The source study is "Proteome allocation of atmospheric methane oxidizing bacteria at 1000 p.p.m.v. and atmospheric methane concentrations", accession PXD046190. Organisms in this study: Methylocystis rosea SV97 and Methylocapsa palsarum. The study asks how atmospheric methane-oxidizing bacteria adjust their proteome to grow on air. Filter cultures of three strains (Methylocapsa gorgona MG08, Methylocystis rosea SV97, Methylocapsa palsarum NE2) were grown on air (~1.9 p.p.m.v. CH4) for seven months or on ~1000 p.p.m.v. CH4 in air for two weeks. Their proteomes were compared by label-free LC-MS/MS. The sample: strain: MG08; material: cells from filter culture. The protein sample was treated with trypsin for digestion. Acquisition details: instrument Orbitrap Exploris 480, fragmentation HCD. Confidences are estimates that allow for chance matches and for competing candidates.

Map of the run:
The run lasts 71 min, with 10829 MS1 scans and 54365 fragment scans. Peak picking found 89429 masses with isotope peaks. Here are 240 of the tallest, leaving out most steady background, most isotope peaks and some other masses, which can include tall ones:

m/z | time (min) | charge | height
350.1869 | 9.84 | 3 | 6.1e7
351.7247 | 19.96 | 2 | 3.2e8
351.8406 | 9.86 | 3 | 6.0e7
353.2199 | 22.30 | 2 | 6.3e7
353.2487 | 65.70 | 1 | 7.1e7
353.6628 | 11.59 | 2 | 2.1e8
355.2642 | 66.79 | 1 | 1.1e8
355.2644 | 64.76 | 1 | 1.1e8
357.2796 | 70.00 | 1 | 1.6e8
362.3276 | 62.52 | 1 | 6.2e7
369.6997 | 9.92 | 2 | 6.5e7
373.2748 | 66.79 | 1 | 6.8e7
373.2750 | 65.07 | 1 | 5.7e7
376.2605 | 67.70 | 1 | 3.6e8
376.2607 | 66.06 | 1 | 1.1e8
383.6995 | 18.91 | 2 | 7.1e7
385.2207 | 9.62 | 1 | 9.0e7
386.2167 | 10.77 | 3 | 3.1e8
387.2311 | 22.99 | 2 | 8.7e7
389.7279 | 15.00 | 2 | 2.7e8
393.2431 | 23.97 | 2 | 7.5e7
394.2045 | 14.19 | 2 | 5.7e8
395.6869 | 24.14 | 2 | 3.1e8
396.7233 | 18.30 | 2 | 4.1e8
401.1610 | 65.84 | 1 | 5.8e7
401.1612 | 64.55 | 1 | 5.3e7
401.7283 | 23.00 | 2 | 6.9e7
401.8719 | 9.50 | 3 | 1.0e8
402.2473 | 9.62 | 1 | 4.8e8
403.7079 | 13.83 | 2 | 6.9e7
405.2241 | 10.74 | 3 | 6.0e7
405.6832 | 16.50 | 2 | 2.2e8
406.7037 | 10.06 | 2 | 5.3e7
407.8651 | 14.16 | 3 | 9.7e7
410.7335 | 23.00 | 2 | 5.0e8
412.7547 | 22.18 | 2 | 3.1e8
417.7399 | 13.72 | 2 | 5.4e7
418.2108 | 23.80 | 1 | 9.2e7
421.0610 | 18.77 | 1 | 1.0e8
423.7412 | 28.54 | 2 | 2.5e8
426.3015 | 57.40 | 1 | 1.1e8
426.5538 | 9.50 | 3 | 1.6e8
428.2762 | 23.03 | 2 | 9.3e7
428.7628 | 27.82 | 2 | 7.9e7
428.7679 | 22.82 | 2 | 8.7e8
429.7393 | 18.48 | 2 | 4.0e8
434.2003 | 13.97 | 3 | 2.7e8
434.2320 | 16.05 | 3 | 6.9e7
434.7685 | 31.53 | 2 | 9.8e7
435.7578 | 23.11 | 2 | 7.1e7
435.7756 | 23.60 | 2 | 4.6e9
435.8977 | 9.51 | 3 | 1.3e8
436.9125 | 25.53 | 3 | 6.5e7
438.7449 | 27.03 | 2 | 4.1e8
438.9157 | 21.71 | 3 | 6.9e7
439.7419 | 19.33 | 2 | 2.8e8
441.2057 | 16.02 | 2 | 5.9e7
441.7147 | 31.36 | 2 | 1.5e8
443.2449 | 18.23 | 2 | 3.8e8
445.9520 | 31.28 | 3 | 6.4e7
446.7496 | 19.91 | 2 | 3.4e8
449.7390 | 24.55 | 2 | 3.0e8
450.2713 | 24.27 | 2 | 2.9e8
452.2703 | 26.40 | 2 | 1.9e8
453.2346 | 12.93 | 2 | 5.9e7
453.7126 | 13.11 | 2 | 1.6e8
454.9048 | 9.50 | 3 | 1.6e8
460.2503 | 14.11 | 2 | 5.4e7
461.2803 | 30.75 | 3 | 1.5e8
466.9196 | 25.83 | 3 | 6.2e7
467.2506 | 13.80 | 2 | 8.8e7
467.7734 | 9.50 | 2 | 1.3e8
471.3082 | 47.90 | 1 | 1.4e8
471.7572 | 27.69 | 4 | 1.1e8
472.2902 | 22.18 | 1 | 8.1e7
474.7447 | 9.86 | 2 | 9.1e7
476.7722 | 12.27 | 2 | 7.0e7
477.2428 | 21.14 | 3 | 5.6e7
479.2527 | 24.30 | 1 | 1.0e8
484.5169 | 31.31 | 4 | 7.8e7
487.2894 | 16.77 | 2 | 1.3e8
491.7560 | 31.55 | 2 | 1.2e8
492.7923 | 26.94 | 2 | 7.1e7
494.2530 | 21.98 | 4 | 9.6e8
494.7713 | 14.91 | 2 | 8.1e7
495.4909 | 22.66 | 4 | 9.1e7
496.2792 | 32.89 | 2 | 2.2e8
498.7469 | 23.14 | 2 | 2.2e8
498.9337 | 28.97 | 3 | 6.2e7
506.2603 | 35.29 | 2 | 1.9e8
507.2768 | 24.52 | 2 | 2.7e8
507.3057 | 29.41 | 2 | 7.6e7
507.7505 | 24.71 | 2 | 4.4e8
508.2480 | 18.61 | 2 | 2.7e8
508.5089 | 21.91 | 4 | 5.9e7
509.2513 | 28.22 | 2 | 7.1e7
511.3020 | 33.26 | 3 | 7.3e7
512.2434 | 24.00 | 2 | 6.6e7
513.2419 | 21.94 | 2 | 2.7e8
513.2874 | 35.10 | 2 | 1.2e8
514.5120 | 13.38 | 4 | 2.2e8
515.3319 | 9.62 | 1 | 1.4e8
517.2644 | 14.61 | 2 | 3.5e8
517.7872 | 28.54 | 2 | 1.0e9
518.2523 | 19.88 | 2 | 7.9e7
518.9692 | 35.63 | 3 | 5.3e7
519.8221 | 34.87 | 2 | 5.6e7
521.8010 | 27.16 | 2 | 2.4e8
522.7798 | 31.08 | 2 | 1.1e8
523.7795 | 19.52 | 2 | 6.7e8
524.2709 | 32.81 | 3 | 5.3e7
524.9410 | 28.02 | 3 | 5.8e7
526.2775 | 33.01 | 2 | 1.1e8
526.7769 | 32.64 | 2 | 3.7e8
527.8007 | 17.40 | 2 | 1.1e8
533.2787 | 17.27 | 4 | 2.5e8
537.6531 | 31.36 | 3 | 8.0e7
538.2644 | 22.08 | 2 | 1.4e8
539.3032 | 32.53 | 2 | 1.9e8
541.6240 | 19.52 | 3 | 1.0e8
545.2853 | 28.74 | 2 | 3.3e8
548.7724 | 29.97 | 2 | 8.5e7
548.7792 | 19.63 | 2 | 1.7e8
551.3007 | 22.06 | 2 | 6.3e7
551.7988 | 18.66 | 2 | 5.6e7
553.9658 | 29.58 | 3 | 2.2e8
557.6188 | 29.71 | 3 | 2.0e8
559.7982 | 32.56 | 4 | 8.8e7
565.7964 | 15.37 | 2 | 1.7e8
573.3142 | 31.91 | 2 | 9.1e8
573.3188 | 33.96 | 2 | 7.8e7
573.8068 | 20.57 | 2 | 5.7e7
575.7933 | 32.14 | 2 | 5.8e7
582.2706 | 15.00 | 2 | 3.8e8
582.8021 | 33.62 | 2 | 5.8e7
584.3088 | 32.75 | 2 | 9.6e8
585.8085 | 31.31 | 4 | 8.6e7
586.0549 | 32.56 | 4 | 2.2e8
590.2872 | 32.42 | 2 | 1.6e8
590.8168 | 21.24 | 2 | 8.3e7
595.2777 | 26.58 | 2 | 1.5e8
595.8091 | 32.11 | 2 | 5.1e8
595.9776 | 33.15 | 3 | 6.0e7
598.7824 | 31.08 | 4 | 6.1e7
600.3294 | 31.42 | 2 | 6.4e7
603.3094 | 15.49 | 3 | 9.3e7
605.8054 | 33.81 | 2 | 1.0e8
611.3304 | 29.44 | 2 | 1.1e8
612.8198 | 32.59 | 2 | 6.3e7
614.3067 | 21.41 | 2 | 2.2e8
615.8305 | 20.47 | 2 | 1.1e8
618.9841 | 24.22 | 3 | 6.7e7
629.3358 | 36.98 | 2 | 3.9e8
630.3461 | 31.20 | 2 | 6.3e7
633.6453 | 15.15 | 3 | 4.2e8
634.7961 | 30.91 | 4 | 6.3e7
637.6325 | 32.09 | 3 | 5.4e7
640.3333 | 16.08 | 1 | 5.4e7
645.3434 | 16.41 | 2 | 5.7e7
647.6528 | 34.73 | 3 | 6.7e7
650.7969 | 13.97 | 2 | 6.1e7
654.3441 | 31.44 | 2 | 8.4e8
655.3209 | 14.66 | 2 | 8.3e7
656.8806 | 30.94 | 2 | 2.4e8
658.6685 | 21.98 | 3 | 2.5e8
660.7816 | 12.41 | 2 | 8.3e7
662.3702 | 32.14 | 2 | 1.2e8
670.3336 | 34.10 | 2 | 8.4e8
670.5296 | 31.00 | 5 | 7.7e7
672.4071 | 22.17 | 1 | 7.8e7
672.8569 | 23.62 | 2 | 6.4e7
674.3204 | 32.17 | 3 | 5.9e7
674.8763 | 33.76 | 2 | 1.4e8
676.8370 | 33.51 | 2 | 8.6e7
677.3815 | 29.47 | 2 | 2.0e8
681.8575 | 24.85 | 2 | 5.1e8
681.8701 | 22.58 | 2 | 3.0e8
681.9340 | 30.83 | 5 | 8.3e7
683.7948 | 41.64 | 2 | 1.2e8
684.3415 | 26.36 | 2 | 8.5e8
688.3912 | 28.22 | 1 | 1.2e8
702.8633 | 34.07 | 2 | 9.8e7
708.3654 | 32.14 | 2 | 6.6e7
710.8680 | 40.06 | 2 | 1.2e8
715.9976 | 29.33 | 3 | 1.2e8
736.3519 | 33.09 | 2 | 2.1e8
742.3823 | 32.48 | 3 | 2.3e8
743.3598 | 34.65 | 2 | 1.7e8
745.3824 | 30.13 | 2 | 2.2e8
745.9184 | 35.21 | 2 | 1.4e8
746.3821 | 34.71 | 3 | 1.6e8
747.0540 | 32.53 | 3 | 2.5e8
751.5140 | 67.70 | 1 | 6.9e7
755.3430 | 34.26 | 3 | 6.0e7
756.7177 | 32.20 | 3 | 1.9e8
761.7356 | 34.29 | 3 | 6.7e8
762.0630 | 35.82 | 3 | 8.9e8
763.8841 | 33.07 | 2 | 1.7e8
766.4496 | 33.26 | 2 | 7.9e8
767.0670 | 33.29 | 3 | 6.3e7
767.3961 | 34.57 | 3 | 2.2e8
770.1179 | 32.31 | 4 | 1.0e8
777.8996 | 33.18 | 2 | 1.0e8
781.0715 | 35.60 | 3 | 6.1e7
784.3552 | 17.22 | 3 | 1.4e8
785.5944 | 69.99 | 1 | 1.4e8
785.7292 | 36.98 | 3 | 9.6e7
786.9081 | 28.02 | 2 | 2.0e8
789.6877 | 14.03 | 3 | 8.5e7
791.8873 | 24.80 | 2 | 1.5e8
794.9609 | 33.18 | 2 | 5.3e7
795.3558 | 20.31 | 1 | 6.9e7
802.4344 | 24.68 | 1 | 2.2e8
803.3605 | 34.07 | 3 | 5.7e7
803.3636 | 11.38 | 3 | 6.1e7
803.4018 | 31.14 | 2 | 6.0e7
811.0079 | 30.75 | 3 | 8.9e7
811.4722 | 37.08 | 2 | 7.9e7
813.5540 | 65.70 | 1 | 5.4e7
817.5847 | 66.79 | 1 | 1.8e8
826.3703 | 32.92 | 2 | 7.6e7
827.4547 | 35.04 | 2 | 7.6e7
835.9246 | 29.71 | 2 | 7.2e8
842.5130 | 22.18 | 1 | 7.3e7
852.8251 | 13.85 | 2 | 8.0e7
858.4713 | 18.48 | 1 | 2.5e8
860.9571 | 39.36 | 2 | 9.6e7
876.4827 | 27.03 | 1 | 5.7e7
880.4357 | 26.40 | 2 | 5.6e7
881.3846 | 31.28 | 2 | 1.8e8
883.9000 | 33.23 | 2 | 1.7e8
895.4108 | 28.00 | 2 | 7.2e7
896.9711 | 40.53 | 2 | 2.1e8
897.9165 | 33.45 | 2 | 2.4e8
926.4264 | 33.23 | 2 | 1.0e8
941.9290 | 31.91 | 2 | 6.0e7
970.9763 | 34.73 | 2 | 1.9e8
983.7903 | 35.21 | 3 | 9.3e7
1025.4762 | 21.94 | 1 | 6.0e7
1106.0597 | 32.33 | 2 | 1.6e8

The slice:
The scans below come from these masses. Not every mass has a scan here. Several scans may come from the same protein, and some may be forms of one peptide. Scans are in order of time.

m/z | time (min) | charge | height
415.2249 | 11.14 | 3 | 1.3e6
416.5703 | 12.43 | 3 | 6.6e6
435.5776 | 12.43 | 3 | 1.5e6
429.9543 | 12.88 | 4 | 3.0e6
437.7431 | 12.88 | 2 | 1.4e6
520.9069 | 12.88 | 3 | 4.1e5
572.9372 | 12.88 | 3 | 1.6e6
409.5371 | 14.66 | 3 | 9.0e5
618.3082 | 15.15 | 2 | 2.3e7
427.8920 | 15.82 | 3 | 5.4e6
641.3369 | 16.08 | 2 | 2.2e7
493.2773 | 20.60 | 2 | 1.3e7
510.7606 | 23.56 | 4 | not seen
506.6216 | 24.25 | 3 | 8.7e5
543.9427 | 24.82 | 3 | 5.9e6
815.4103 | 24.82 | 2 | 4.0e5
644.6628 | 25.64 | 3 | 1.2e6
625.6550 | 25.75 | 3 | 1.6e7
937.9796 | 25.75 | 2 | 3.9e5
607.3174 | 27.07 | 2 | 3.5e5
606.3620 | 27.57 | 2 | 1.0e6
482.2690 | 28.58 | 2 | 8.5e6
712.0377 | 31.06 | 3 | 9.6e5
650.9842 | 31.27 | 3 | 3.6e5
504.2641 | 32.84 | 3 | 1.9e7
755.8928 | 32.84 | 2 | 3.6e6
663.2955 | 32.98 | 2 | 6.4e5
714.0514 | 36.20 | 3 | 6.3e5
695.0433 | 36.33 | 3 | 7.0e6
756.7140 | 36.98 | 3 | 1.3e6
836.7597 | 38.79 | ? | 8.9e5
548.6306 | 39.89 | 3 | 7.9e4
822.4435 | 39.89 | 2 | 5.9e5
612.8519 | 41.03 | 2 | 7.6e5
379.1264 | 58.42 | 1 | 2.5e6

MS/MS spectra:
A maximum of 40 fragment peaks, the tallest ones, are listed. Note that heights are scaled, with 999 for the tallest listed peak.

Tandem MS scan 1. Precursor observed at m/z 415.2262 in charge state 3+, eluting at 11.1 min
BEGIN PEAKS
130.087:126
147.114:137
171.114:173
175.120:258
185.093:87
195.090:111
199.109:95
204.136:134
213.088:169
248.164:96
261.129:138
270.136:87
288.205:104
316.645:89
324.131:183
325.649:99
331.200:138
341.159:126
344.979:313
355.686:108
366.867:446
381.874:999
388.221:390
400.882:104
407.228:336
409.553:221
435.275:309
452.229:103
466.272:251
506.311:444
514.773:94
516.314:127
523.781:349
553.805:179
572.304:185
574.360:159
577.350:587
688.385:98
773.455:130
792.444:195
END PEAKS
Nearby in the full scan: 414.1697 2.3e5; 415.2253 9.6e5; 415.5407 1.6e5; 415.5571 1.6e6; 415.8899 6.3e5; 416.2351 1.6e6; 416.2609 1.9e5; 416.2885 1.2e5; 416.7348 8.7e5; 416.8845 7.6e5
Possible sequences:
* HGEKSQAAFLR, probability 99%
Interpreted peaks:
175.120,y1
195.090,b2
261.129,b5-H2O²⁺
270.136,b5²⁺
288.205,y2
324.131,b3
325.649,b6-NH3²⁺
409.553,precursor-NH3³⁺
435.275,y3
452.229,b4
506.311,y4
553.805,y10²⁺
577.350,y5
688.385,y6-NH3
792.444,y7

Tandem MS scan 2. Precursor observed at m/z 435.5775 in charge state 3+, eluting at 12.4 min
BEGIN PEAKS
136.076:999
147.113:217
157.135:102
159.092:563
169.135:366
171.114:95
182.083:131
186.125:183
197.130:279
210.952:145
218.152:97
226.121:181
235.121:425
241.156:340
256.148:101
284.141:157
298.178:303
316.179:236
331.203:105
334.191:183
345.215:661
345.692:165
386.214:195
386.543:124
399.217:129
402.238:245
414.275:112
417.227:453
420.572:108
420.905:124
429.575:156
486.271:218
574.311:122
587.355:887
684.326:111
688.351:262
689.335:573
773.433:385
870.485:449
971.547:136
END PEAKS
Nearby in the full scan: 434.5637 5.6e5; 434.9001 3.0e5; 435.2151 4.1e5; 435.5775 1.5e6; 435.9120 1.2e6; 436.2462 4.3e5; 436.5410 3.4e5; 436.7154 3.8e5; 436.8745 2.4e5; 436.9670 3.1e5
Possible sequences:
* HPVTPWGK[Carbamidomethyl]PTK, probability 70%
* other, probability 30%
Interpreted peaks:
147.113,y1
159.092,immonium W
169.135,int(PV-CO)
197.130,int(PV)
235.121,b2
256.148,int(PW-CO)
284.141,int(PW)
298.178,int(PVT)
316.179,b3-H2O
334.191,b3
345.215,y3
417.227,b4-H2O
429.575,precursor-H2O³⁺
486.271,y8²⁺
587.355,y5
773.433,y6
870.485,y7
971.547,y8

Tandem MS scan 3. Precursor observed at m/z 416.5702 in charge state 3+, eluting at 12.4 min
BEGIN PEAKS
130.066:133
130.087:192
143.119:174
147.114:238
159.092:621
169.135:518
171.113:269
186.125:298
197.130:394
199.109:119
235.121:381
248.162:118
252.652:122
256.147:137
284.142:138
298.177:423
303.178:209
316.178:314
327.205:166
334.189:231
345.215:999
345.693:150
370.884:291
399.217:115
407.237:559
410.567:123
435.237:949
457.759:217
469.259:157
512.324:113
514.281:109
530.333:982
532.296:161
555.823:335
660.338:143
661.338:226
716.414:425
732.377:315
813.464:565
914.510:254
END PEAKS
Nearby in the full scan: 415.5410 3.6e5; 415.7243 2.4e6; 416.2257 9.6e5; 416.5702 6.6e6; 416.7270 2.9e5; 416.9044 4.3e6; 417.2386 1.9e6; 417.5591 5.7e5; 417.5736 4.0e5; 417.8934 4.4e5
Possible sequences:
* HPVTPWGKPTK, probability 99%
Interpreted peaks:
130.087,y1-NH3
147.114,y1
159.092,immonium W
169.135,int(PV-CO)
171.113,int(TP-CO)
186.125,int(GK)
197.130,int(PV)
199.109,int(TP)
235.121,b2
248.162,y2
256.147,int(PW-CO)
284.142,int(PW)
298.177,int(PVT)
316.178,b3-H2O
327.205,y3-H2O
334.189,b3
345.215,y3
370.884,y10³⁺
407.237,y7²⁺
410.567,precursor-H2O³⁺
435.237,b4
457.759,y8²⁺
469.259,int(PWGK)
512.324,y5-H2O
514.281,b5-H2O
530.333,y5
532.296,b5
555.823,y10²⁺
716.414,y6
813.464,y7
914.510,y8

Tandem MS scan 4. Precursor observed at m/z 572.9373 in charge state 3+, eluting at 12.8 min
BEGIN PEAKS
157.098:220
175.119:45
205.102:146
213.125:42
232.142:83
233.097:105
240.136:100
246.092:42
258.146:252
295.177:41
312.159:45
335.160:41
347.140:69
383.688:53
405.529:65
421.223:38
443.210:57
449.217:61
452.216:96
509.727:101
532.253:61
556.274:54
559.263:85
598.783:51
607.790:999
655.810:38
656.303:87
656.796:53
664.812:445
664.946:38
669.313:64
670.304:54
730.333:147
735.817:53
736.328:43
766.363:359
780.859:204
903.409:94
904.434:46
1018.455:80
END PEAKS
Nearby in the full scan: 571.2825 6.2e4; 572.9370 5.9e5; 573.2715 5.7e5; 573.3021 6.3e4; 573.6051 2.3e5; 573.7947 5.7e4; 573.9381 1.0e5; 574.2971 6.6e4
Possible sequences:
* GVTMNPVDHPHGGGEGR, probability 99%
Interpreted peaks:
157.098,b2
175.119,y1
205.102,int(TM-CO)
232.142,y2
233.097,int(TM)
240.136,b3-H2O
246.092,int(MN)
258.146,b3
312.159,int(PVD)
335.160,y7²⁺
347.140,int(TMN)
383.688,y8²⁺
443.210,y9-H2O²⁺
449.217,int(PVDH)
452.216,y9²⁺
509.727,y10²⁺
532.253,y6
559.263,y11²⁺
598.783,y12-H2O²⁺
607.790,y12²⁺
655.810,y13-H2O²⁺
656.303,y13-NH3²⁺
664.812,y13²⁺
669.313,y7
670.304,b14-NH3²⁺
730.333,y14²⁺
766.363,y8
780.859,y15²⁺
1018.455,y10

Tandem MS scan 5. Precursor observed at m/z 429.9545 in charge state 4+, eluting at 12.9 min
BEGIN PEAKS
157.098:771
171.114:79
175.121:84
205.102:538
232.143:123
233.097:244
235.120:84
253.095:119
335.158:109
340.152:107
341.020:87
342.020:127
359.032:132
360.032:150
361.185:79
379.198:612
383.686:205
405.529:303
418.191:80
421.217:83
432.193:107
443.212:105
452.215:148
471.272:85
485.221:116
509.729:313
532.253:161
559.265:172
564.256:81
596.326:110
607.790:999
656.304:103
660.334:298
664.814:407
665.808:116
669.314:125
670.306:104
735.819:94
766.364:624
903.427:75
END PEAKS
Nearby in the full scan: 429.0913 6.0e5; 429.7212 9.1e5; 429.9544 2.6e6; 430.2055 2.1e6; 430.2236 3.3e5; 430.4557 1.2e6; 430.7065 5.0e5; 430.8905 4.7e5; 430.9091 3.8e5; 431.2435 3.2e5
Same neutral mass as scan 4, at another charge and at about the same time. Shared peaks include that scan's y7²⁺, y8, y8²⁺, y9²⁺, y10²⁺, y11²⁺, y12²⁺ and y13²⁺.
Possible sequences:
* GVTMNPVDHPHGGGEGR, probability 99%
Interpreted peaks:
157.098,b2
175.121,y1
205.102,int(TM-CO)
232.143,y2
233.097,int(TM)
235.120,int(HP)
253.095,int(DH)
335.158,y7²⁺
340.152,y10³⁺
361.185,y3
383.686,y8²⁺
405.529,y12³⁺
443.212,y9-H2O²⁺
452.215,y9²⁺
485.221,b5-H2O
509.729,y10²⁺
532.253,y6
559.265,y11²⁺
607.790,y12²⁺
656.304,y13-NH3²⁺
664.814,y13²⁺
669.314,y7
670.306,b14-NH3²⁺
766.364,y8
903.427,y9

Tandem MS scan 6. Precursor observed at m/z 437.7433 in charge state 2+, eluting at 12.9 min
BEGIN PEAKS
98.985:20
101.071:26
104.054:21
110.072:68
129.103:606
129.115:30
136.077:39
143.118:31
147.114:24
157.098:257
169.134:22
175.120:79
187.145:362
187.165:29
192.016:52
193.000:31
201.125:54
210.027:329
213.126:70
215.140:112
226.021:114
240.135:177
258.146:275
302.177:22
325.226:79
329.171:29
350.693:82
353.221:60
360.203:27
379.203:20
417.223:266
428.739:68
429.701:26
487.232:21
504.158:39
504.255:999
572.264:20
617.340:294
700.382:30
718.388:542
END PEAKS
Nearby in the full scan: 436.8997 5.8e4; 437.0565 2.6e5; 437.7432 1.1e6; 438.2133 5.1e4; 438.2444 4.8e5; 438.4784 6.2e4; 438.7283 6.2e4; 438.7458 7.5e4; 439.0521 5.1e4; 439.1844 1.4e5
Possible sequences:
* GVTLSGGQR, probability 99%
Interpreted peaks:
101.071,immonium Q
129.103,a2
129.115,immonium R
157.098,b2
175.120,y1
187.145,int(TL-CO)
201.125,int(VT)
215.140,int(TL)
240.135,b3-H2O
258.146,b3
350.693,y7-H2O²⁺
353.221,b4-H2O
360.203,y3
417.223,y4
428.739,precursor-H2O²⁺
487.232,y5-NH3
504.255,y5
617.340,y6
700.382,y7-H2O
718.388,y7

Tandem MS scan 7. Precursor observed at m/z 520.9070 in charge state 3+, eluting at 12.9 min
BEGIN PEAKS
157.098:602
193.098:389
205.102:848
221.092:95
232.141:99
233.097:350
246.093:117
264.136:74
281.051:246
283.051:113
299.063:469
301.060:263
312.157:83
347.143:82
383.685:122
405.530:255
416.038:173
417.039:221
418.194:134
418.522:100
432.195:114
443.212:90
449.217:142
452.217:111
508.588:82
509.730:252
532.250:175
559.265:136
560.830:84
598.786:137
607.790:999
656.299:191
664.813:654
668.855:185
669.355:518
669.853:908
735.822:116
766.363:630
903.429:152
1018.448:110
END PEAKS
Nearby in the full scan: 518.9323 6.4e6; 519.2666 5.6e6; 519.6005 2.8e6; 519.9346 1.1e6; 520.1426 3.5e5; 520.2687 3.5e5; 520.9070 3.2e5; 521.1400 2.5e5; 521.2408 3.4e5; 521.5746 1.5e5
Relative to scan 5, this peptide measures about 156.09 Da lighter. The two peak together, so the shorter may have broken off the longer in the ion source. Recurring here: scan 5's y8²⁺, y9, y9²⁺, y10²⁺, y11²⁺, y12²⁺, y12³⁺ and y13²⁺.
Possible sequences:
* TMNPVDHPHGGGEGR, probability 99%
Interpreted peaks:
205.102,a2
232.141,y2
233.097,b2
246.093,int(MN)
312.157,int(PVD)
347.143,b3
383.685,y8²⁺
405.530,y12³⁺
443.212,y9-H2O²⁺
449.217,int(PVDH)
452.217,y9²⁺
509.730,y10²⁺
532.250,y6
559.265,y11²⁺
598.786,y12-H2O²⁺
607.790,y12²⁺
656.299,y13-NH3²⁺
664.813,y13²⁺
766.363,y8
903.429,y9
1018.448,y10

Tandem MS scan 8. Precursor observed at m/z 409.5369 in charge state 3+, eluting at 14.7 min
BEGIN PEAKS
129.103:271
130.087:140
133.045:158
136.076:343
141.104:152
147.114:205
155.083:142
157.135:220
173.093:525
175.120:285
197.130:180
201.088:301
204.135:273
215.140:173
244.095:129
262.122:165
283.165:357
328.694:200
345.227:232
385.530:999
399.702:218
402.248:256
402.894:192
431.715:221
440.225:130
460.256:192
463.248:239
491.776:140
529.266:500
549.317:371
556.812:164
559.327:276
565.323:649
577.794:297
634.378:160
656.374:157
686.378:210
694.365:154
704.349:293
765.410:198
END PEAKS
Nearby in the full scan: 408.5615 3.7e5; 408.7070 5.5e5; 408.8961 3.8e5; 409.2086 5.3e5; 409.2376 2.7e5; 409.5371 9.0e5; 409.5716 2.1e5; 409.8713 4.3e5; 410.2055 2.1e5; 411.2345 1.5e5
Possible sequences:
* AEFNAEPH[Carbamidomethyl]VR, probability 70%
* other, probability 30%
Interpreted peaks:
173.093,a2
175.120,y1
201.088,b2
283.165,y4²⁺
431.715,y7-NH3²⁺
440.225,y7²⁺
565.323,y4
694.365,y5
765.410,y6

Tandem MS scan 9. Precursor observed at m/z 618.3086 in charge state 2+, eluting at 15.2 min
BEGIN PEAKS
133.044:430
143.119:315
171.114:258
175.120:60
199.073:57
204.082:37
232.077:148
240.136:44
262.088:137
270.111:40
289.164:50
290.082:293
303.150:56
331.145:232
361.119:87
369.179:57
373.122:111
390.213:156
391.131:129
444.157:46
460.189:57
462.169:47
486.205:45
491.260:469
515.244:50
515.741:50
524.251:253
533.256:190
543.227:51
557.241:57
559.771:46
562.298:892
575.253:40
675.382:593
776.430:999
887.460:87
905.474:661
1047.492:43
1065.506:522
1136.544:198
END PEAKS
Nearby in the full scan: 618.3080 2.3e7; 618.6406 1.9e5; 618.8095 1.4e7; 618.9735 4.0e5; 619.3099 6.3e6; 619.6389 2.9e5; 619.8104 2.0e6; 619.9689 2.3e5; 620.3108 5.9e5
Possible sequences:
* VAC[Carbamidomethyl]ETLATTNR, probability 99%
Interpreted peaks:
133.044,immonium C(cam)
143.119,a2
171.114,b2
175.120,y1
204.082,int(AC[Carbamidomethyl]-CO)
232.077,int(AC[Carbamidomethyl])
262.088,int(C[Carbamidomethyl]E-CO)
289.164,y2
290.082,int(C[Carbamidomethyl]E)
303.150,a3
331.145,b3
361.119,int(AC[Carbamidomethyl]E)
373.122,int(C[Carbamidomethyl]ET-H2O)
390.213,y3
391.131,int(C[Carbamidomethyl]ET)
460.189,b4
462.169,int(AC[Carbamidomethyl]ET)
491.260,y4
524.251,y9-H2O²⁺
533.256,y9²⁺
543.227,b5-H2O
559.771,y10-H2O²⁺
562.298,y5
675.382,y6
776.430,y7
887.460,y8-H2O
905.474,y8
1047.492,y9-H2O
1065.506,y9
1136.544,y10

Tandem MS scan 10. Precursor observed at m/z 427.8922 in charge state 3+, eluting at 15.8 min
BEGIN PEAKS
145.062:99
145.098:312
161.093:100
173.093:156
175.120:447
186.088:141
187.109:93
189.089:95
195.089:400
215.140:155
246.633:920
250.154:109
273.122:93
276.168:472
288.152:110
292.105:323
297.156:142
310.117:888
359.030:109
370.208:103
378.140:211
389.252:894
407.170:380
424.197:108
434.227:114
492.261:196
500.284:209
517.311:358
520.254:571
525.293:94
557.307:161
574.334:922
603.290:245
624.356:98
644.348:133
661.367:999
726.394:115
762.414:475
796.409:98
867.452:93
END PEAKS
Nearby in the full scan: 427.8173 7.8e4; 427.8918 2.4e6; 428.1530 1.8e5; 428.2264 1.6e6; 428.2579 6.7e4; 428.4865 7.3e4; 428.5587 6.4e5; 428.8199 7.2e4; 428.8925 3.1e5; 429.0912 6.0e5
Possible sequences:
* GHDPITSGQLTR, probability 99%
Interpreted peaks:
145.062,int(SG)
161.093,int(TS-CO)
175.120,y1
186.088,int(GQ)
189.089,int(TS)
195.089,b2
215.140,int(IT)
250.154,y4-H2O²⁺
273.122,int(SGQ)
276.168,y2
292.105,b3-H2O
310.117,b3
389.252,y3
407.170,b4
492.261,a5
500.284,y4-NH3
517.311,y4
520.254,b5
557.307,y5-NH3
574.334,y5
603.290,b6-H2O
661.367,y6
762.414,y7

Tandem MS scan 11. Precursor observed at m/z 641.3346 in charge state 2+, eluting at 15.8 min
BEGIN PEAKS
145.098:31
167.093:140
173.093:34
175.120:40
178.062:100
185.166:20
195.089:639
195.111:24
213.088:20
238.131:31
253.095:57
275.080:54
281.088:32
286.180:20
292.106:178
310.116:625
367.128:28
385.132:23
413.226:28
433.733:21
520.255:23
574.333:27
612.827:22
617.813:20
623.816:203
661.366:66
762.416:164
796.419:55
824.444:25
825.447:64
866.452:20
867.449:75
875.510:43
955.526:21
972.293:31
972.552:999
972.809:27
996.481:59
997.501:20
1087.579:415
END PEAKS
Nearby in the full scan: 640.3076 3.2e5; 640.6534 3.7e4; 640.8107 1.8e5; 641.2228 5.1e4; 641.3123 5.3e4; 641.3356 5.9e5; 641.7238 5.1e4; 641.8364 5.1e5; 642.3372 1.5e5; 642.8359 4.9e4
Same neutral mass as scan 10, in a different charge state and at about the same time. Shared peaks include scan 10's b2, b3, b5, y1, y5, y6 and y7.
Possible sequences:
* GHDPITSGQLTR, probability 99%
Interpreted peaks:
167.093,a2
175.120,y1
195.089,b2
213.088,int(DP)
253.095,int(HD)
292.106,b3-H2O
310.116,b3
520.255,b5
574.333,y5
612.827,y11²⁺
661.366,y6
762.416,y7
955.526,y9-NH3
972.552,y9
1087.579,y10

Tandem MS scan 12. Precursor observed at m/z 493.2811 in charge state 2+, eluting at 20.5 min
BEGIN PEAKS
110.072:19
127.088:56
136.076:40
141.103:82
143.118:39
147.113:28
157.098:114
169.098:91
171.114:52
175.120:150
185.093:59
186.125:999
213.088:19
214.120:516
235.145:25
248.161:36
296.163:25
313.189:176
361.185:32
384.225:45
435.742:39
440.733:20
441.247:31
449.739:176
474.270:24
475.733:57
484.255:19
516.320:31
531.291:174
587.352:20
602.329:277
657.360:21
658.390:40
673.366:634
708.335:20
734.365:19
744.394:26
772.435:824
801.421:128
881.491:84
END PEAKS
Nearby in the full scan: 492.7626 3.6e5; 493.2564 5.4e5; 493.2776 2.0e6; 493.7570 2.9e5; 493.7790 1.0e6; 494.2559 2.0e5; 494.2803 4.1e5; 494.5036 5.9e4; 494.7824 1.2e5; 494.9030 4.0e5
Possible sequences:
* NVVAAGLADR, probability 90%
Interpreted peaks:
143.118,int(VA-CO)
171.114,int(VA)
175.120,y1
186.125,a2
214.120,b2
296.163,b3-NH3
313.189,b3
361.185,y3
384.225,b4
474.270,y4
531.291,y5
602.329,y6
673.366,y7
772.435,y8

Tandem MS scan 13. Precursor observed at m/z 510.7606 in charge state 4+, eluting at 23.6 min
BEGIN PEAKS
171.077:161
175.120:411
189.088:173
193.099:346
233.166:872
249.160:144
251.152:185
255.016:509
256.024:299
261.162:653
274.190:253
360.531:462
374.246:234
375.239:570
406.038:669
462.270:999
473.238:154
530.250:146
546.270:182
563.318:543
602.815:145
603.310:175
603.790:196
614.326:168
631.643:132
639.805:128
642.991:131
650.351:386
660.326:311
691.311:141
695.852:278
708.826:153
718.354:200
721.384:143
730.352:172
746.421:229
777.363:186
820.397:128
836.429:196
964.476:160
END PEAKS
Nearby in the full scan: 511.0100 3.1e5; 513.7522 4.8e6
Possible sequences:
* IFILHADHEQN[Deamidated]ASTSTVR, probability 90%
* IFILHADHEQ[Deamidated]NASTSTVR, probability 5%
Positional isomers that this scan does not fully resolve.
Interpreted peaks for the first candidate:
171.077,int(ST-H2O)
175.120,y1
189.088,int(ST)
233.166,a2
251.152,int(LH)
261.162,b2
274.190,y2
374.246,b3
375.239,y3
462.270,y4
563.318,y5
602.815,b10²⁺
642.991,y17³⁺
650.351,y6
660.326,b11²⁺
695.852,b12²⁺
708.826,y13²⁺
721.384,y7
730.352,b13-H2O²⁺
777.363,y14²⁺
964.476,y9

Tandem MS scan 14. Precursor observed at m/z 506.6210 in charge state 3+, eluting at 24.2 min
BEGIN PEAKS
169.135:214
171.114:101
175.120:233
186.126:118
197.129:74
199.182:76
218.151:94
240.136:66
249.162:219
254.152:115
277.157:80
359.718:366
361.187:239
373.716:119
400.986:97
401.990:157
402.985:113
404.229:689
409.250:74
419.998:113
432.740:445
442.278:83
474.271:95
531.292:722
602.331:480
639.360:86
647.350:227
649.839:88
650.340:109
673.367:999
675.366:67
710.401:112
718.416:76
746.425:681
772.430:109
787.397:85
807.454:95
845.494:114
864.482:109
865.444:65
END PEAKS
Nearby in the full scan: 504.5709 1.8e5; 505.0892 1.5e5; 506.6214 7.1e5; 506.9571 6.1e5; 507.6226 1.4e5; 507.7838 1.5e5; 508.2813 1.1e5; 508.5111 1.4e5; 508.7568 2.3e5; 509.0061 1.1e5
Compared with scan 12, this peptide measures about 532.29 Da heavier. The peaks in common include that scan's y1, y3, y4, y5, y6, y7 and y8. Shifted by that mass: that scan's b2 to 746.425 (b6 here), b3 to 845.494 (b7 here).
Possible sequences:
* YLAK[Carbamidomethyl]NVVAAGLADR, probability 70%
* other, probability 30%
Interpreted peaks:
171.114,int(VA)
175.120,y1
249.162,a2
277.157,b2
361.187,y3
373.716,b6²⁺
474.271,y4
531.292,y5
602.331,y6
647.350,b5
673.367,y7
746.425,b6
772.430,y8
845.494,b7

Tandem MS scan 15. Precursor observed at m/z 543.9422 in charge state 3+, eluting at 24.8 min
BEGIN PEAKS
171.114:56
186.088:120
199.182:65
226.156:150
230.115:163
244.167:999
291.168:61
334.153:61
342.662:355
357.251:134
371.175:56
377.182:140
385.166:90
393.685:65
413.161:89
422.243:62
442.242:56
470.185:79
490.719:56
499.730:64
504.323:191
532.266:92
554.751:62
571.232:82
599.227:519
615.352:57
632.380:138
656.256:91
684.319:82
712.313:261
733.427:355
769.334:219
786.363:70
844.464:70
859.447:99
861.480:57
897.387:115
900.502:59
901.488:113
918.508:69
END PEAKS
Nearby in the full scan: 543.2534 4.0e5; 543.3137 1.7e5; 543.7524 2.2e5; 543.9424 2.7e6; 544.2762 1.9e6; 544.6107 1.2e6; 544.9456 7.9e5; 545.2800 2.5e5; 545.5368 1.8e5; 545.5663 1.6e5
Possible sequences:
* GSMHGEIGQTQFLPK, probability 99%
Interpreted peaks:
171.114,int(IG)
186.088,int(GQ)
226.156,y2-H2O
230.115,int(QT)
244.167,y2
357.251,y3
377.182,int(TQF)
385.166,b8²⁺
413.161,b4
422.243,y7-H2O²⁺
470.185,b5
490.719,b10-H2O²⁺
499.730,b10²⁺
504.323,y4
554.751,b11-H2O²⁺
571.232,a6
599.227,b6
615.352,y5-NH3
632.380,y5
684.319,a7
712.313,b7
733.427,y6
769.334,b8
844.464,y7-NH3
861.480,y7
897.387,b9
900.502,y8-H2O
901.488,y8-NH3
918.508,y8

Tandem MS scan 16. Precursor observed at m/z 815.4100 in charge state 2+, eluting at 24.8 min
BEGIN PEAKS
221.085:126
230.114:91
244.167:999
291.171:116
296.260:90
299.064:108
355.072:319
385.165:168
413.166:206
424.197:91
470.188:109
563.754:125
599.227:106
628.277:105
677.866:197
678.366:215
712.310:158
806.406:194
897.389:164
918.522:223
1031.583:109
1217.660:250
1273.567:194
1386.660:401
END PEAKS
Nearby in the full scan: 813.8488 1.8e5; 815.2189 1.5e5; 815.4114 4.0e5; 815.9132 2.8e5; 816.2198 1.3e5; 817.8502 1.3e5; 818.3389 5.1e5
Same neutral mass as scan 15, in a different charge state and at about the same time. Recurring here: that scan's b4, b5, b6, b7, b8²⁺, b9, y2 and y8.
Possible sequences:
* GSMHGEIGQTQFLPK, probability 99%
Interpreted peaks:
230.114,int(QT)
244.167,y2
385.165,b8²⁺
413.166,b4
470.188,b5
563.754,b11²⁺
599.227,b6
628.277,b12-H2O²⁺
677.866,y12²⁺
678.366,y12²⁺+i
712.310,b7
806.406,precursor-H2O²⁺
897.389,b9
918.522,y8
1031.583,y9
1217.660,y11
1273.567,b12
1386.660,b13

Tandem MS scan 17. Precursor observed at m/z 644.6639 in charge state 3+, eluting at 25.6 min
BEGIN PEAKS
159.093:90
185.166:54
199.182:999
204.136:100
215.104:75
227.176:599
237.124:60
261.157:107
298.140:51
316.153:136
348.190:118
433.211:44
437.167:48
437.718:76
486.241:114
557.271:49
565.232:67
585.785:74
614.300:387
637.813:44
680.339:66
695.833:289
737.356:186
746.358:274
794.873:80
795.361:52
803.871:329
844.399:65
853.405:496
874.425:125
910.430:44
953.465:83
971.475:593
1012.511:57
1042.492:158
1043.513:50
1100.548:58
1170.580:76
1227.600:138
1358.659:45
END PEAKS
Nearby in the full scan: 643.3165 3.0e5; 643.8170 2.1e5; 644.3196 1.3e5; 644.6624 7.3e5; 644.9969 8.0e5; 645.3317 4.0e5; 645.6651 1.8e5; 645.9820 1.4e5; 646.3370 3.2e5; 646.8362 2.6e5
Possible sequences: unidentified

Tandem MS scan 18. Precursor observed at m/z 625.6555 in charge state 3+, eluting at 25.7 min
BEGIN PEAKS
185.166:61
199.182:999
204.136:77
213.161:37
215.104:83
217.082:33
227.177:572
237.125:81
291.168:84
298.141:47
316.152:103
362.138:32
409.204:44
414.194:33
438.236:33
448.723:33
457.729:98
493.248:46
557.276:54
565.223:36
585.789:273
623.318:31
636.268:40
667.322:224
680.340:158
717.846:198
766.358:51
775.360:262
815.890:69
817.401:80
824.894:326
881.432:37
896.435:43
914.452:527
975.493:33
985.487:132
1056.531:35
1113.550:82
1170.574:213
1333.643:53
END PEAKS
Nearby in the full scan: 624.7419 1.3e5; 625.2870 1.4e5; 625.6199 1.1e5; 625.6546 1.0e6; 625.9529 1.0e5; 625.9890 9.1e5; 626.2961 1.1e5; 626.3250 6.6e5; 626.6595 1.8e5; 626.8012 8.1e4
Possible sequences:
* IIVDTYGGAAPHGGGAFSGK, probability 99%
Interpreted peaks:
185.166,int(IV-CO)
199.182,a2
204.136,y2
213.161,int(IV)
215.104,int(VD)
217.082,int(DT)
227.177,b2
291.168,y3
298.141,int(VDT-H2O)
316.152,int(VDT)
409.204,y9²⁺
438.236,y4
448.723,y10-H2O²⁺
457.729,y10²⁺
493.248,y11²⁺
557.276,y13²⁺
585.789,y14²⁺
623.318,y7
667.322,y15²⁺
680.340,y8
717.846,y16²⁺
766.358,y17-H2O²⁺
775.360,y17²⁺
815.890,y18-H2O²⁺
817.401,y9
824.894,y18²⁺
881.432,y19²⁺
896.435,y10-H2O
914.452,y10
985.487,y11
1056.531,y12
1113.550,y13
1170.574,y14
1333.643,y15

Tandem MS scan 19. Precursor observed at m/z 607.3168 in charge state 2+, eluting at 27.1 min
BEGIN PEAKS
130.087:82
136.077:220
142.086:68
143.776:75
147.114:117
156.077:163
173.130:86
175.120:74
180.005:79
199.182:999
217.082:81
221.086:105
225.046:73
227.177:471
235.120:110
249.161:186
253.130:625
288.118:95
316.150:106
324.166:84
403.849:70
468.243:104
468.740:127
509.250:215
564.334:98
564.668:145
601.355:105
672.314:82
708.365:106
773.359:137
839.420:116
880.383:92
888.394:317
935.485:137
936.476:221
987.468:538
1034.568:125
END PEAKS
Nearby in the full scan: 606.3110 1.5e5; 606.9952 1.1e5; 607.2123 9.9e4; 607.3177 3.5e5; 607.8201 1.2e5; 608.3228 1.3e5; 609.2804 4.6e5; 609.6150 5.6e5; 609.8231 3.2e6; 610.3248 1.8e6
Relative to scan 18, this peptide measures about 661.33 Da lighter. Shared peaks include scan 18's b2. Shifted by that mass: scan 18's y9 to 156.077 (y1 here), y10 to 253.130 (y2 here), y11 to 324.166 (y3 here), y14 to 509.250 (y6 here), y15 to 672.314 (y7 here).
Possible sequences:
* IIVDTYGGAAPH, probability 99%
Interpreted peaks:
136.077,immonium Y
156.077,y1
199.182,a2
217.082,int(DT)
227.177,b2
235.120,y2-H2O
253.130,y2
316.150,int(VDT)
324.166,y3
509.250,y6
672.314,y7
773.359,y8
888.394,y9
987.468,y10

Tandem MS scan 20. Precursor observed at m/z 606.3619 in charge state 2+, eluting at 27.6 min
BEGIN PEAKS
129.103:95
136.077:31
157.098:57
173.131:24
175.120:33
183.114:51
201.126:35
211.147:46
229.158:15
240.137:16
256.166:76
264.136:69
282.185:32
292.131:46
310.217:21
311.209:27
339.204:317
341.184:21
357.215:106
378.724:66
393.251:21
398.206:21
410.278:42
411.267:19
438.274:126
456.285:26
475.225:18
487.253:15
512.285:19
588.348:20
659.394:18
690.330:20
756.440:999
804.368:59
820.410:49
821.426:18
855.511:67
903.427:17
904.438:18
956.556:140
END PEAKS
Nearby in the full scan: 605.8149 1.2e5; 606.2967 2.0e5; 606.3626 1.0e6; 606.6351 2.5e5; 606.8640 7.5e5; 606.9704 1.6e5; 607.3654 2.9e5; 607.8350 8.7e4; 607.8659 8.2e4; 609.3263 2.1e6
Possible sequences:
* KLDVPAK[Carbamidomethyl]VER, probability 45%
* KLDVPAKVE[Carbamidomethyl]R, probability 30%
* other, probability 25%
Positional isomers that this scan does not fully resolve.
Interpreted peaks for the first candidate:
175.120,y1
339.204,b3-H2O
357.215,b3
378.724,y6²⁺
438.274,b4-H2O
456.285,b4
588.348,y4
659.394,y5
756.440,y6
855.511,y7

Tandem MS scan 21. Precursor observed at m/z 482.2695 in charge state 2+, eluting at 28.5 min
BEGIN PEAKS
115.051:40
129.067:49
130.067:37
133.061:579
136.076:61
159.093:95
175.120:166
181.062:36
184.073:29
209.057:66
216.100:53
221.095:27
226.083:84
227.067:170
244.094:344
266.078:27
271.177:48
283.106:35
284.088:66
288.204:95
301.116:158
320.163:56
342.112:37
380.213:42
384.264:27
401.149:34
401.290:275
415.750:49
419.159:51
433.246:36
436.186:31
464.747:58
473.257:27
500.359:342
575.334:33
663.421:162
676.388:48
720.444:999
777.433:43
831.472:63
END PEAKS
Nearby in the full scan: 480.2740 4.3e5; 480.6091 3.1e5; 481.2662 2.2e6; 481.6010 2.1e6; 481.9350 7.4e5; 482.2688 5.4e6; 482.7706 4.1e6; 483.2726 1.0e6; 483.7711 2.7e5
Possible sequences:
* DQGYVIIR, probability 99%
Interpreted peaks:
136.076,immonium Y
175.120,y1
216.100,a2
221.095,int(GY)
226.083,b2-H2O
227.067,b2-NH3
244.094,b2
271.177,y2-NH3
283.106,b3-H2O
284.088,b3-NH3
288.204,y2
301.116,b3
320.163,int(GYV)
384.264,y3-NH3
401.290,y3
433.246,int(GYVI)
500.359,y4
663.421,y5
720.444,y6
831.472,y7-NH3

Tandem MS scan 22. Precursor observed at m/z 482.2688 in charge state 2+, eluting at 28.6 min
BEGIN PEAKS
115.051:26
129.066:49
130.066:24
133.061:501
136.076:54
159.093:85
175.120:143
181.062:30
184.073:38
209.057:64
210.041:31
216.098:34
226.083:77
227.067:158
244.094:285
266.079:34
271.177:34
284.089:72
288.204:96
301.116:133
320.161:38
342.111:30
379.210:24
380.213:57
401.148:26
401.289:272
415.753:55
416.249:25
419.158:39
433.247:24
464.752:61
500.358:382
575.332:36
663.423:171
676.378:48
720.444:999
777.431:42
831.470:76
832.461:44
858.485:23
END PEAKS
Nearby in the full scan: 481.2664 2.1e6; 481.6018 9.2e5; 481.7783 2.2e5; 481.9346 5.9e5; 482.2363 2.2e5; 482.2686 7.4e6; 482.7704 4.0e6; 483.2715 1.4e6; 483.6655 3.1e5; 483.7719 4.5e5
Same precursor as scan 21 and at about the same time. The peaks in common include that scan's b2, b3, y1, y2, y3, y4, y5 and y6.
Possible sequences:
* DQGYVIIR, probability 99%
Interpreted peaks:
136.076,immonium Y
175.120,y1
216.098,a2
226.083,b2-H2O
227.067,b2-NH3
244.094,b2
271.177,y2-NH3
284.089,b3-NH3
288.204,y2
301.116,b3
320.161,int(GYV)
401.289,y3
433.247,int(GYVI)
500.358,y4
663.423,y5
720.444,y6
831.470,y7-NH3

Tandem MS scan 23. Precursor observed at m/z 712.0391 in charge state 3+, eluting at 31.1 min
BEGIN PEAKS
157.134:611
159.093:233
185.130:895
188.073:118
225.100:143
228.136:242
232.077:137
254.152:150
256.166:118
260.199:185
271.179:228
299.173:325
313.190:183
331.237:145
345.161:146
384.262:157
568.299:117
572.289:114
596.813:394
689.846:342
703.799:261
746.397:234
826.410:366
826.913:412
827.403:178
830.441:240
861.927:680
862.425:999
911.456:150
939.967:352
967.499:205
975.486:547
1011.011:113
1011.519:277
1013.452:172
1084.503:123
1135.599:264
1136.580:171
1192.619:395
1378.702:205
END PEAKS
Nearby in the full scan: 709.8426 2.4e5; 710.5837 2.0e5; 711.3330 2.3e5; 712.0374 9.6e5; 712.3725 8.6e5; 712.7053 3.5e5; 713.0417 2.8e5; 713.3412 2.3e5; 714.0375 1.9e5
Possible sequences:
* IAAGVAC[Carbamidomethyl]LWGPAHGGANEAALK, probability 99%
Interpreted peaks:
157.134,a2
159.093,immonium W
185.130,b2
228.136,int(AGV)
232.077,int(AC[Carbamidomethyl])
256.166,b3
260.199,y2
299.173,int(AAGV)
313.190,b4
331.237,y3
345.161,int(AC[Carbamidomethyl]L)
384.262,y4-H2O
568.299,y12²⁺
596.813,y13²⁺
689.846,y14²⁺
746.397,y15²⁺
826.410,y16²⁺
826.913,y16²⁺+i
830.441,y9
861.927,y17²⁺
862.425,y17²⁺+i
911.456,y18²⁺
939.967,y19²⁺
967.499,y10
975.486,y20²⁺
1011.011,y21²⁺
1135.599,y12
1192.619,y13
1378.702,y14

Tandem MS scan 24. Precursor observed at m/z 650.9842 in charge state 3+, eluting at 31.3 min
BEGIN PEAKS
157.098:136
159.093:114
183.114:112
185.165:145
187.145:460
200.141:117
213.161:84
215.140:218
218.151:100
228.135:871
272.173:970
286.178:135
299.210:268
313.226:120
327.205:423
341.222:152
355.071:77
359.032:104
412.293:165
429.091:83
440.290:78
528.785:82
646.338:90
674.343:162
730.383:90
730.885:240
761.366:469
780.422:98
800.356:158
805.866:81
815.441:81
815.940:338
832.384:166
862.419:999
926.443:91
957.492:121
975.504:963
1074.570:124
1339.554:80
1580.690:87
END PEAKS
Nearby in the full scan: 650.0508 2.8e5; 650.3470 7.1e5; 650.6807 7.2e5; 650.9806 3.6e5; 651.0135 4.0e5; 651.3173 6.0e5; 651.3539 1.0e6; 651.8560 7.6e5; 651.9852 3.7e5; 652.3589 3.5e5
Possible sequences:
* VGALSAFYHDSTDISDPR, probability 70%
* other, probability 30%
Interpreted peaks:
157.098,b2
200.141,a3
228.135,b3
272.173,y2
313.226,a4
341.222,b4
805.866,y14²⁺
862.419,y15²⁺
926.443,y17²⁺

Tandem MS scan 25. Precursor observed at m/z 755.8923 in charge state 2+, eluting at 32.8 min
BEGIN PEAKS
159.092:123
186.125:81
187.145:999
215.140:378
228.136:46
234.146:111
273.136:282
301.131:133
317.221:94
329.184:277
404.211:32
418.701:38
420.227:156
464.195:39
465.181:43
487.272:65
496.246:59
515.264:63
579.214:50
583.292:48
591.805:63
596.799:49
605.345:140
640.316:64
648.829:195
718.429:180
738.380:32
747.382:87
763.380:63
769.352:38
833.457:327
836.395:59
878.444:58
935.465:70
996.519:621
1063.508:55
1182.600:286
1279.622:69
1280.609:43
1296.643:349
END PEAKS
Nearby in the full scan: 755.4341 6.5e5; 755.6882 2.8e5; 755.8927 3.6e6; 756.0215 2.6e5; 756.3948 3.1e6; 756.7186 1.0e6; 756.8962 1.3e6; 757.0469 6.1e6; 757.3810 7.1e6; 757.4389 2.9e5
Possible sequences:
* TLNWYDLK[Carbamidomethyl]WSK, probability 90%
Interpreted peaks:
159.092,immonium W
187.145,a2
215.140,b2
228.136,int(LN)
234.146,y2
273.136,int(NW-CO)
301.131,int(NW)
329.184,b3
420.227,y3
464.195,int(NWY)
465.181,int(WYD)
487.272,a4
515.264,b4
583.292,y8-NH3²⁺
591.805,y8²⁺
605.345,y4
640.316,y9-NH3²⁺
648.829,y9²⁺
718.429,y5
747.382,precursor-NH3²⁺
833.457,y6
996.519,y7
1182.600,y8
1279.622,y9-NH3
1296.643,y9

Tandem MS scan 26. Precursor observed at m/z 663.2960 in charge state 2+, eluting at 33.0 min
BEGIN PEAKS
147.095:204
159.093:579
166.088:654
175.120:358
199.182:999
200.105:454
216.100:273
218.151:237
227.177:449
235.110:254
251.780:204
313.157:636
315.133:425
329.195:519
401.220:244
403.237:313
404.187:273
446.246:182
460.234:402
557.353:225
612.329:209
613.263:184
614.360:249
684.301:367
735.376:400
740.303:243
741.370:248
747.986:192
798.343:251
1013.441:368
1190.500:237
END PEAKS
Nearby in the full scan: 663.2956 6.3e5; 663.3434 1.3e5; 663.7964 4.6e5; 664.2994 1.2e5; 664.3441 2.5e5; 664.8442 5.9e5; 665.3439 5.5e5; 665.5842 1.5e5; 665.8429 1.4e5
Possible sequences:
* AQDPNSANSQFF, probability 99%
Interpreted peaks:
166.088,y1
200.105,b2
313.157,y2
315.133,b3
613.263,b6
684.301,b7
798.343,b8
1013.441,b10

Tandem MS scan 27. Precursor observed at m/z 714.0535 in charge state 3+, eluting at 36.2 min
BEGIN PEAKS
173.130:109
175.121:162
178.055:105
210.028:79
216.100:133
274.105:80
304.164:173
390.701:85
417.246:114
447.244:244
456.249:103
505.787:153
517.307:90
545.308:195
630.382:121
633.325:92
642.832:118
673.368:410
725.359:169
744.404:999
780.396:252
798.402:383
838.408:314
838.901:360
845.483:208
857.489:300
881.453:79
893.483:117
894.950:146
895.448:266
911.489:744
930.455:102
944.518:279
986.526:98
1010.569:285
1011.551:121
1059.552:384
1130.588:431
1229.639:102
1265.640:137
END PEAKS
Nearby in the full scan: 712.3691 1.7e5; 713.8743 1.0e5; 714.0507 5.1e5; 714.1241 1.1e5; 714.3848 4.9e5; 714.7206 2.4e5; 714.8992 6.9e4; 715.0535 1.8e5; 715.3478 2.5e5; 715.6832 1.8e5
Possible sequences:
* KPETEAALVAE[Carbamidomethyl]SIAQQLER, probability 75%
* KPETEAALAVE[Carbamidomethyl]SIAQQLER, probability 15%
The order of two neighbouring residues is in doubt.
Interpreted peaks for the first candidate:
175.121,y1
274.105,int(E[Carbamidomethyl]S)
304.164,y2
417.246,y3
456.249,b4
505.787,b10²⁺
545.308,y4
633.325,b12-H2O²⁺
673.368,y5
744.404,y6
857.489,y7
893.483,y16²⁺
944.518,y8
1010.569,b10
1130.588,y9
1265.640,b12-H2O

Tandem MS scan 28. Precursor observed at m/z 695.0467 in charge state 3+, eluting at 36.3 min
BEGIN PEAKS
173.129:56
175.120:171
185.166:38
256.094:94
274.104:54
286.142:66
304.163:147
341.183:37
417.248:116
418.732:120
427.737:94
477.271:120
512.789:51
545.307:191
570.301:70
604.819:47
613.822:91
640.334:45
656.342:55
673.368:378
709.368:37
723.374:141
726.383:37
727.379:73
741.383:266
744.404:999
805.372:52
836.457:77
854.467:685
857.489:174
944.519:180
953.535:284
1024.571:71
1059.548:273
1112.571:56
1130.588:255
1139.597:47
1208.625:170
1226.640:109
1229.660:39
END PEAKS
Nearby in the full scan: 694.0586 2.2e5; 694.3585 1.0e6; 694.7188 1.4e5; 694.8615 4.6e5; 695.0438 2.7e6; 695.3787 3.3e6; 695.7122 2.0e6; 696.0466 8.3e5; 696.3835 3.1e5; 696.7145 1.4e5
Possible sequences:
* KPETEAALVAESIAQQLER, probability 90%
Interpreted peaks:
175.120,y1
304.163,y2
417.248,y3
545.307,y4
570.301,b11²⁺
604.819,b12-H2O²⁺
613.822,b12²⁺
656.342,y5-NH3
673.368,y5
727.379,y6-NH3
744.404,y6
857.489,y7
944.519,y8
1139.597,b11
1208.625,b12-H2O
1226.640,b12

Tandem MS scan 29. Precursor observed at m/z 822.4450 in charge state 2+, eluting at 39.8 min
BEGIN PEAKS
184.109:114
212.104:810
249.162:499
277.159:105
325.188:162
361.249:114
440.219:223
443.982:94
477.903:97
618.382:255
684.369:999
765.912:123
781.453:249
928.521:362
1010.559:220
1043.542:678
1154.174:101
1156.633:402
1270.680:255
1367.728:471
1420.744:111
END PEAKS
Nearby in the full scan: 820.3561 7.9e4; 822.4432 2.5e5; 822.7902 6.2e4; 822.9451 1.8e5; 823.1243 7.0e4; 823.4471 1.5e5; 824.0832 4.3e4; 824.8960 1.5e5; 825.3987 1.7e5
Possible sequences:
* LYPNIDFYSGITLK, probability 99%
Interpreted peaks:
184.109,int(PN-CO)
212.104,int(PN)
249.162,a2
277.159,b2
325.188,int(PNI)
361.249,y3
440.219,int(PNID)
618.382,y6
684.369,y12²⁺
765.912,y13²⁺
781.453,y7
928.521,y8
1043.542,y9
1156.633,y10
1270.680,y11
1367.728,y12

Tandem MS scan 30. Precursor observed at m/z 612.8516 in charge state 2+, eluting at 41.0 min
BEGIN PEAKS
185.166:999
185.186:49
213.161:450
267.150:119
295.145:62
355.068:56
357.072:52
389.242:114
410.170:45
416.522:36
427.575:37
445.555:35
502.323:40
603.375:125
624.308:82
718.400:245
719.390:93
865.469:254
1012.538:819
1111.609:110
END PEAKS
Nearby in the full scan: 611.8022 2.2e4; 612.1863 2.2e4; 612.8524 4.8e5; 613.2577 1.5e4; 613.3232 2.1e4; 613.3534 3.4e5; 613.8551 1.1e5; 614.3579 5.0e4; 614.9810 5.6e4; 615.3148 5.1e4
Possible sequences:
* IVFFDTLLEK, probability 99%
Interpreted peaks:
185.166,a2
213.161,b2
267.150,int(FF-CO)
295.145,int(FF)
389.242,y3
410.170,int(FFD)
502.323,y4
603.375,y5
718.400,y6
865.469,y7
1012.538,y8
1111.609,y9

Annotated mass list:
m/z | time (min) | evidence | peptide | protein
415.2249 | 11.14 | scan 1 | HGEKSQAAFLR | Methane/ammonia monooxygenase subunit B (A0A1I3Z8U0)
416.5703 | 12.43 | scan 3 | HPVTPWGKPTK | rplB
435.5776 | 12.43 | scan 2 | HPVTPWGK[Carbamidomethyl]PTK (uncertain) | rplB, if the peptide is right
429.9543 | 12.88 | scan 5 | GVTMNPVDHPHGGGEGR | rplB
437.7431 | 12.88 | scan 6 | GVTLSGGQR | ATP-binding cassette, subfamily B (A0A1I3VQN3)
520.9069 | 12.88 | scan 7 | TMNPVDHPHGGGEGR | rplB
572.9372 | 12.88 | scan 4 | GVTMNPVDHPHGGGEGR | rplB
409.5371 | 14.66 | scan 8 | AEFNAEPH[Carbamidomethyl]VR (uncertain) | Peptidyl-prolyl cis-trans isomerase (A0A1I4C5X4), if the peptide is right
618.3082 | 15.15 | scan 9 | VAC[Carbamidomethyl]ETLATTNR | Methionine adenosyltransferase (A0A1I3Z831)
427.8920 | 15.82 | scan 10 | GHDPITSGQLTR | Cytoplasmic protein (A0A1I3YNN9)
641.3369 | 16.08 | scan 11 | GHDPITSGQLTR | Cytoplasmic protein (A0A1I3YNN9)
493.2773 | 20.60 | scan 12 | NVVAAGLADR | Methionine adenosyltransferase (A0A1I3Z831)
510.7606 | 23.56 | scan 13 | IFILHADHEQN[Deamidated]ASTSTVR (site uncertain) | Citrate synthase (A0A1I3XTC5)
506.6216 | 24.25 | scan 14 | YLAK[Carbamidomethyl]NVVAAGLADR (uncertain) | Methionine adenosyltransferase (A0A1I3Z831), if the peptide is right
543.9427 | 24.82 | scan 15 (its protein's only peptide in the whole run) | GSMHGEIGQTQFLPK | Lytic murein transglycosylase (A0ABX6EFY6) (rests on one peptide)
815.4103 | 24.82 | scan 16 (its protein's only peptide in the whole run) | GSMHGEIGQTQFLPK | Lytic murein transglycosylase (A0ABX6EFY6) (rests on one peptide)
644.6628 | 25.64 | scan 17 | not assigned | -
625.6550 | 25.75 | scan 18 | IIVDTYGGAAPHGGGAFSGK | Methionine adenosyltransferase (A0A1I3Z831)
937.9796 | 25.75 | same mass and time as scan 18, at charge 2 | IIVDTYGGAAPHGGGAFSGK | Methionine adenosyltransferase (A0A1I3Z831)
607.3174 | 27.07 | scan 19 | IIVDTYGGAAPH | Methionine adenosyltransferase (A0A1I3Z831)
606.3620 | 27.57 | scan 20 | KLDVPAK[Carbamidomethyl]VER (only a guess) | rplB, if the peptide is right
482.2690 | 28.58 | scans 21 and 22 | DQGYVIIR | rplB
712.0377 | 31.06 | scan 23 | IAAGVAC[Carbamidomethyl]LWGPAHGGANEAALK | Citrate synthase (A0A1I3XTC5)
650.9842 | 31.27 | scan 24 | VGALSAFYHDSTDISDPR (uncertain) | Citrate synthase (A0A1I3XTC5), if the peptide is right
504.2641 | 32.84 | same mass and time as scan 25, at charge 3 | TLNWYDLK[Carbamidomethyl]WSK | Methane/ammonia monooxygenase subunit B (A0A1I3Z8U0)
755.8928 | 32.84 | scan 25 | TLNWYDLK[Carbamidomethyl]WSK | Methane/ammonia monooxygenase subunit B (A0A1I3Z8U0)
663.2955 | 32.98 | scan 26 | AQDPNSANSQFF | Peptidyl-prolyl cis-trans isomerase (A0A1I4C5X4)
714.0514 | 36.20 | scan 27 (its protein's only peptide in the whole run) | KPETEAALVAE[Carbamidomethyl]SIAQQLER (uncertain) | rpsC, if the peptide is right (rests on one peptide)
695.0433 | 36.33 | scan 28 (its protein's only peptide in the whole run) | KPETEAALVAESIAQQLER | rpsC (rests on one peptide)
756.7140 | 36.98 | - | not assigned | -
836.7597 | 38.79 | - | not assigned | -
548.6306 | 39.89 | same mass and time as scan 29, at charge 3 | LYPNIDFYSGITLK | Citrate synthase (A0A1I3XTC5)
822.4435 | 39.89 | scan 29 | LYPNIDFYSGITLK | Citrate synthase (A0A1I3XTC5)
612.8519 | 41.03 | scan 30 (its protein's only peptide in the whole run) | IVFFDTLLEK | M48 family metallopeptidase (A0ABX6EGT1) (rests on one peptide)
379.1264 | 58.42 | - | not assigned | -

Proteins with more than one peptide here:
- Scans 1 and 25: 2 peptides of Methane/ammonia monooxygenase subunit B (SAMN05444581_107165, A0A1I3Z8U0). These scans cover residues 42-52 and 55-65 of its 425 residues.
- Scans 3, 4, 5, 7, 21 and 22: 4 peptides of Large ribosomal subunit protein uL2 (rplB, A0A1I3YEB9). These scans cover residues 168-175, 222-238 and 244-254 of its 279 residues. Scans 2 and 20 may belong here too.
- Scans 9, 12, 18 and 19: 4 peptides of Methionine adenosyltransferase (SAMN05444581_107118, A0A1I3Z831). These scans cover residues 49-59, 258-277 and 296-305 of its 398 residues. Scan 14 may belong here too.
- Scans 13, 23 and 29: 3 peptides of Citrate synthase (SAMN05444581_10469, A0A1I3XTC5). These scans cover residues 223-240, 253-274 and 359-372 of its 432 residues. Scan 24 may belong here too.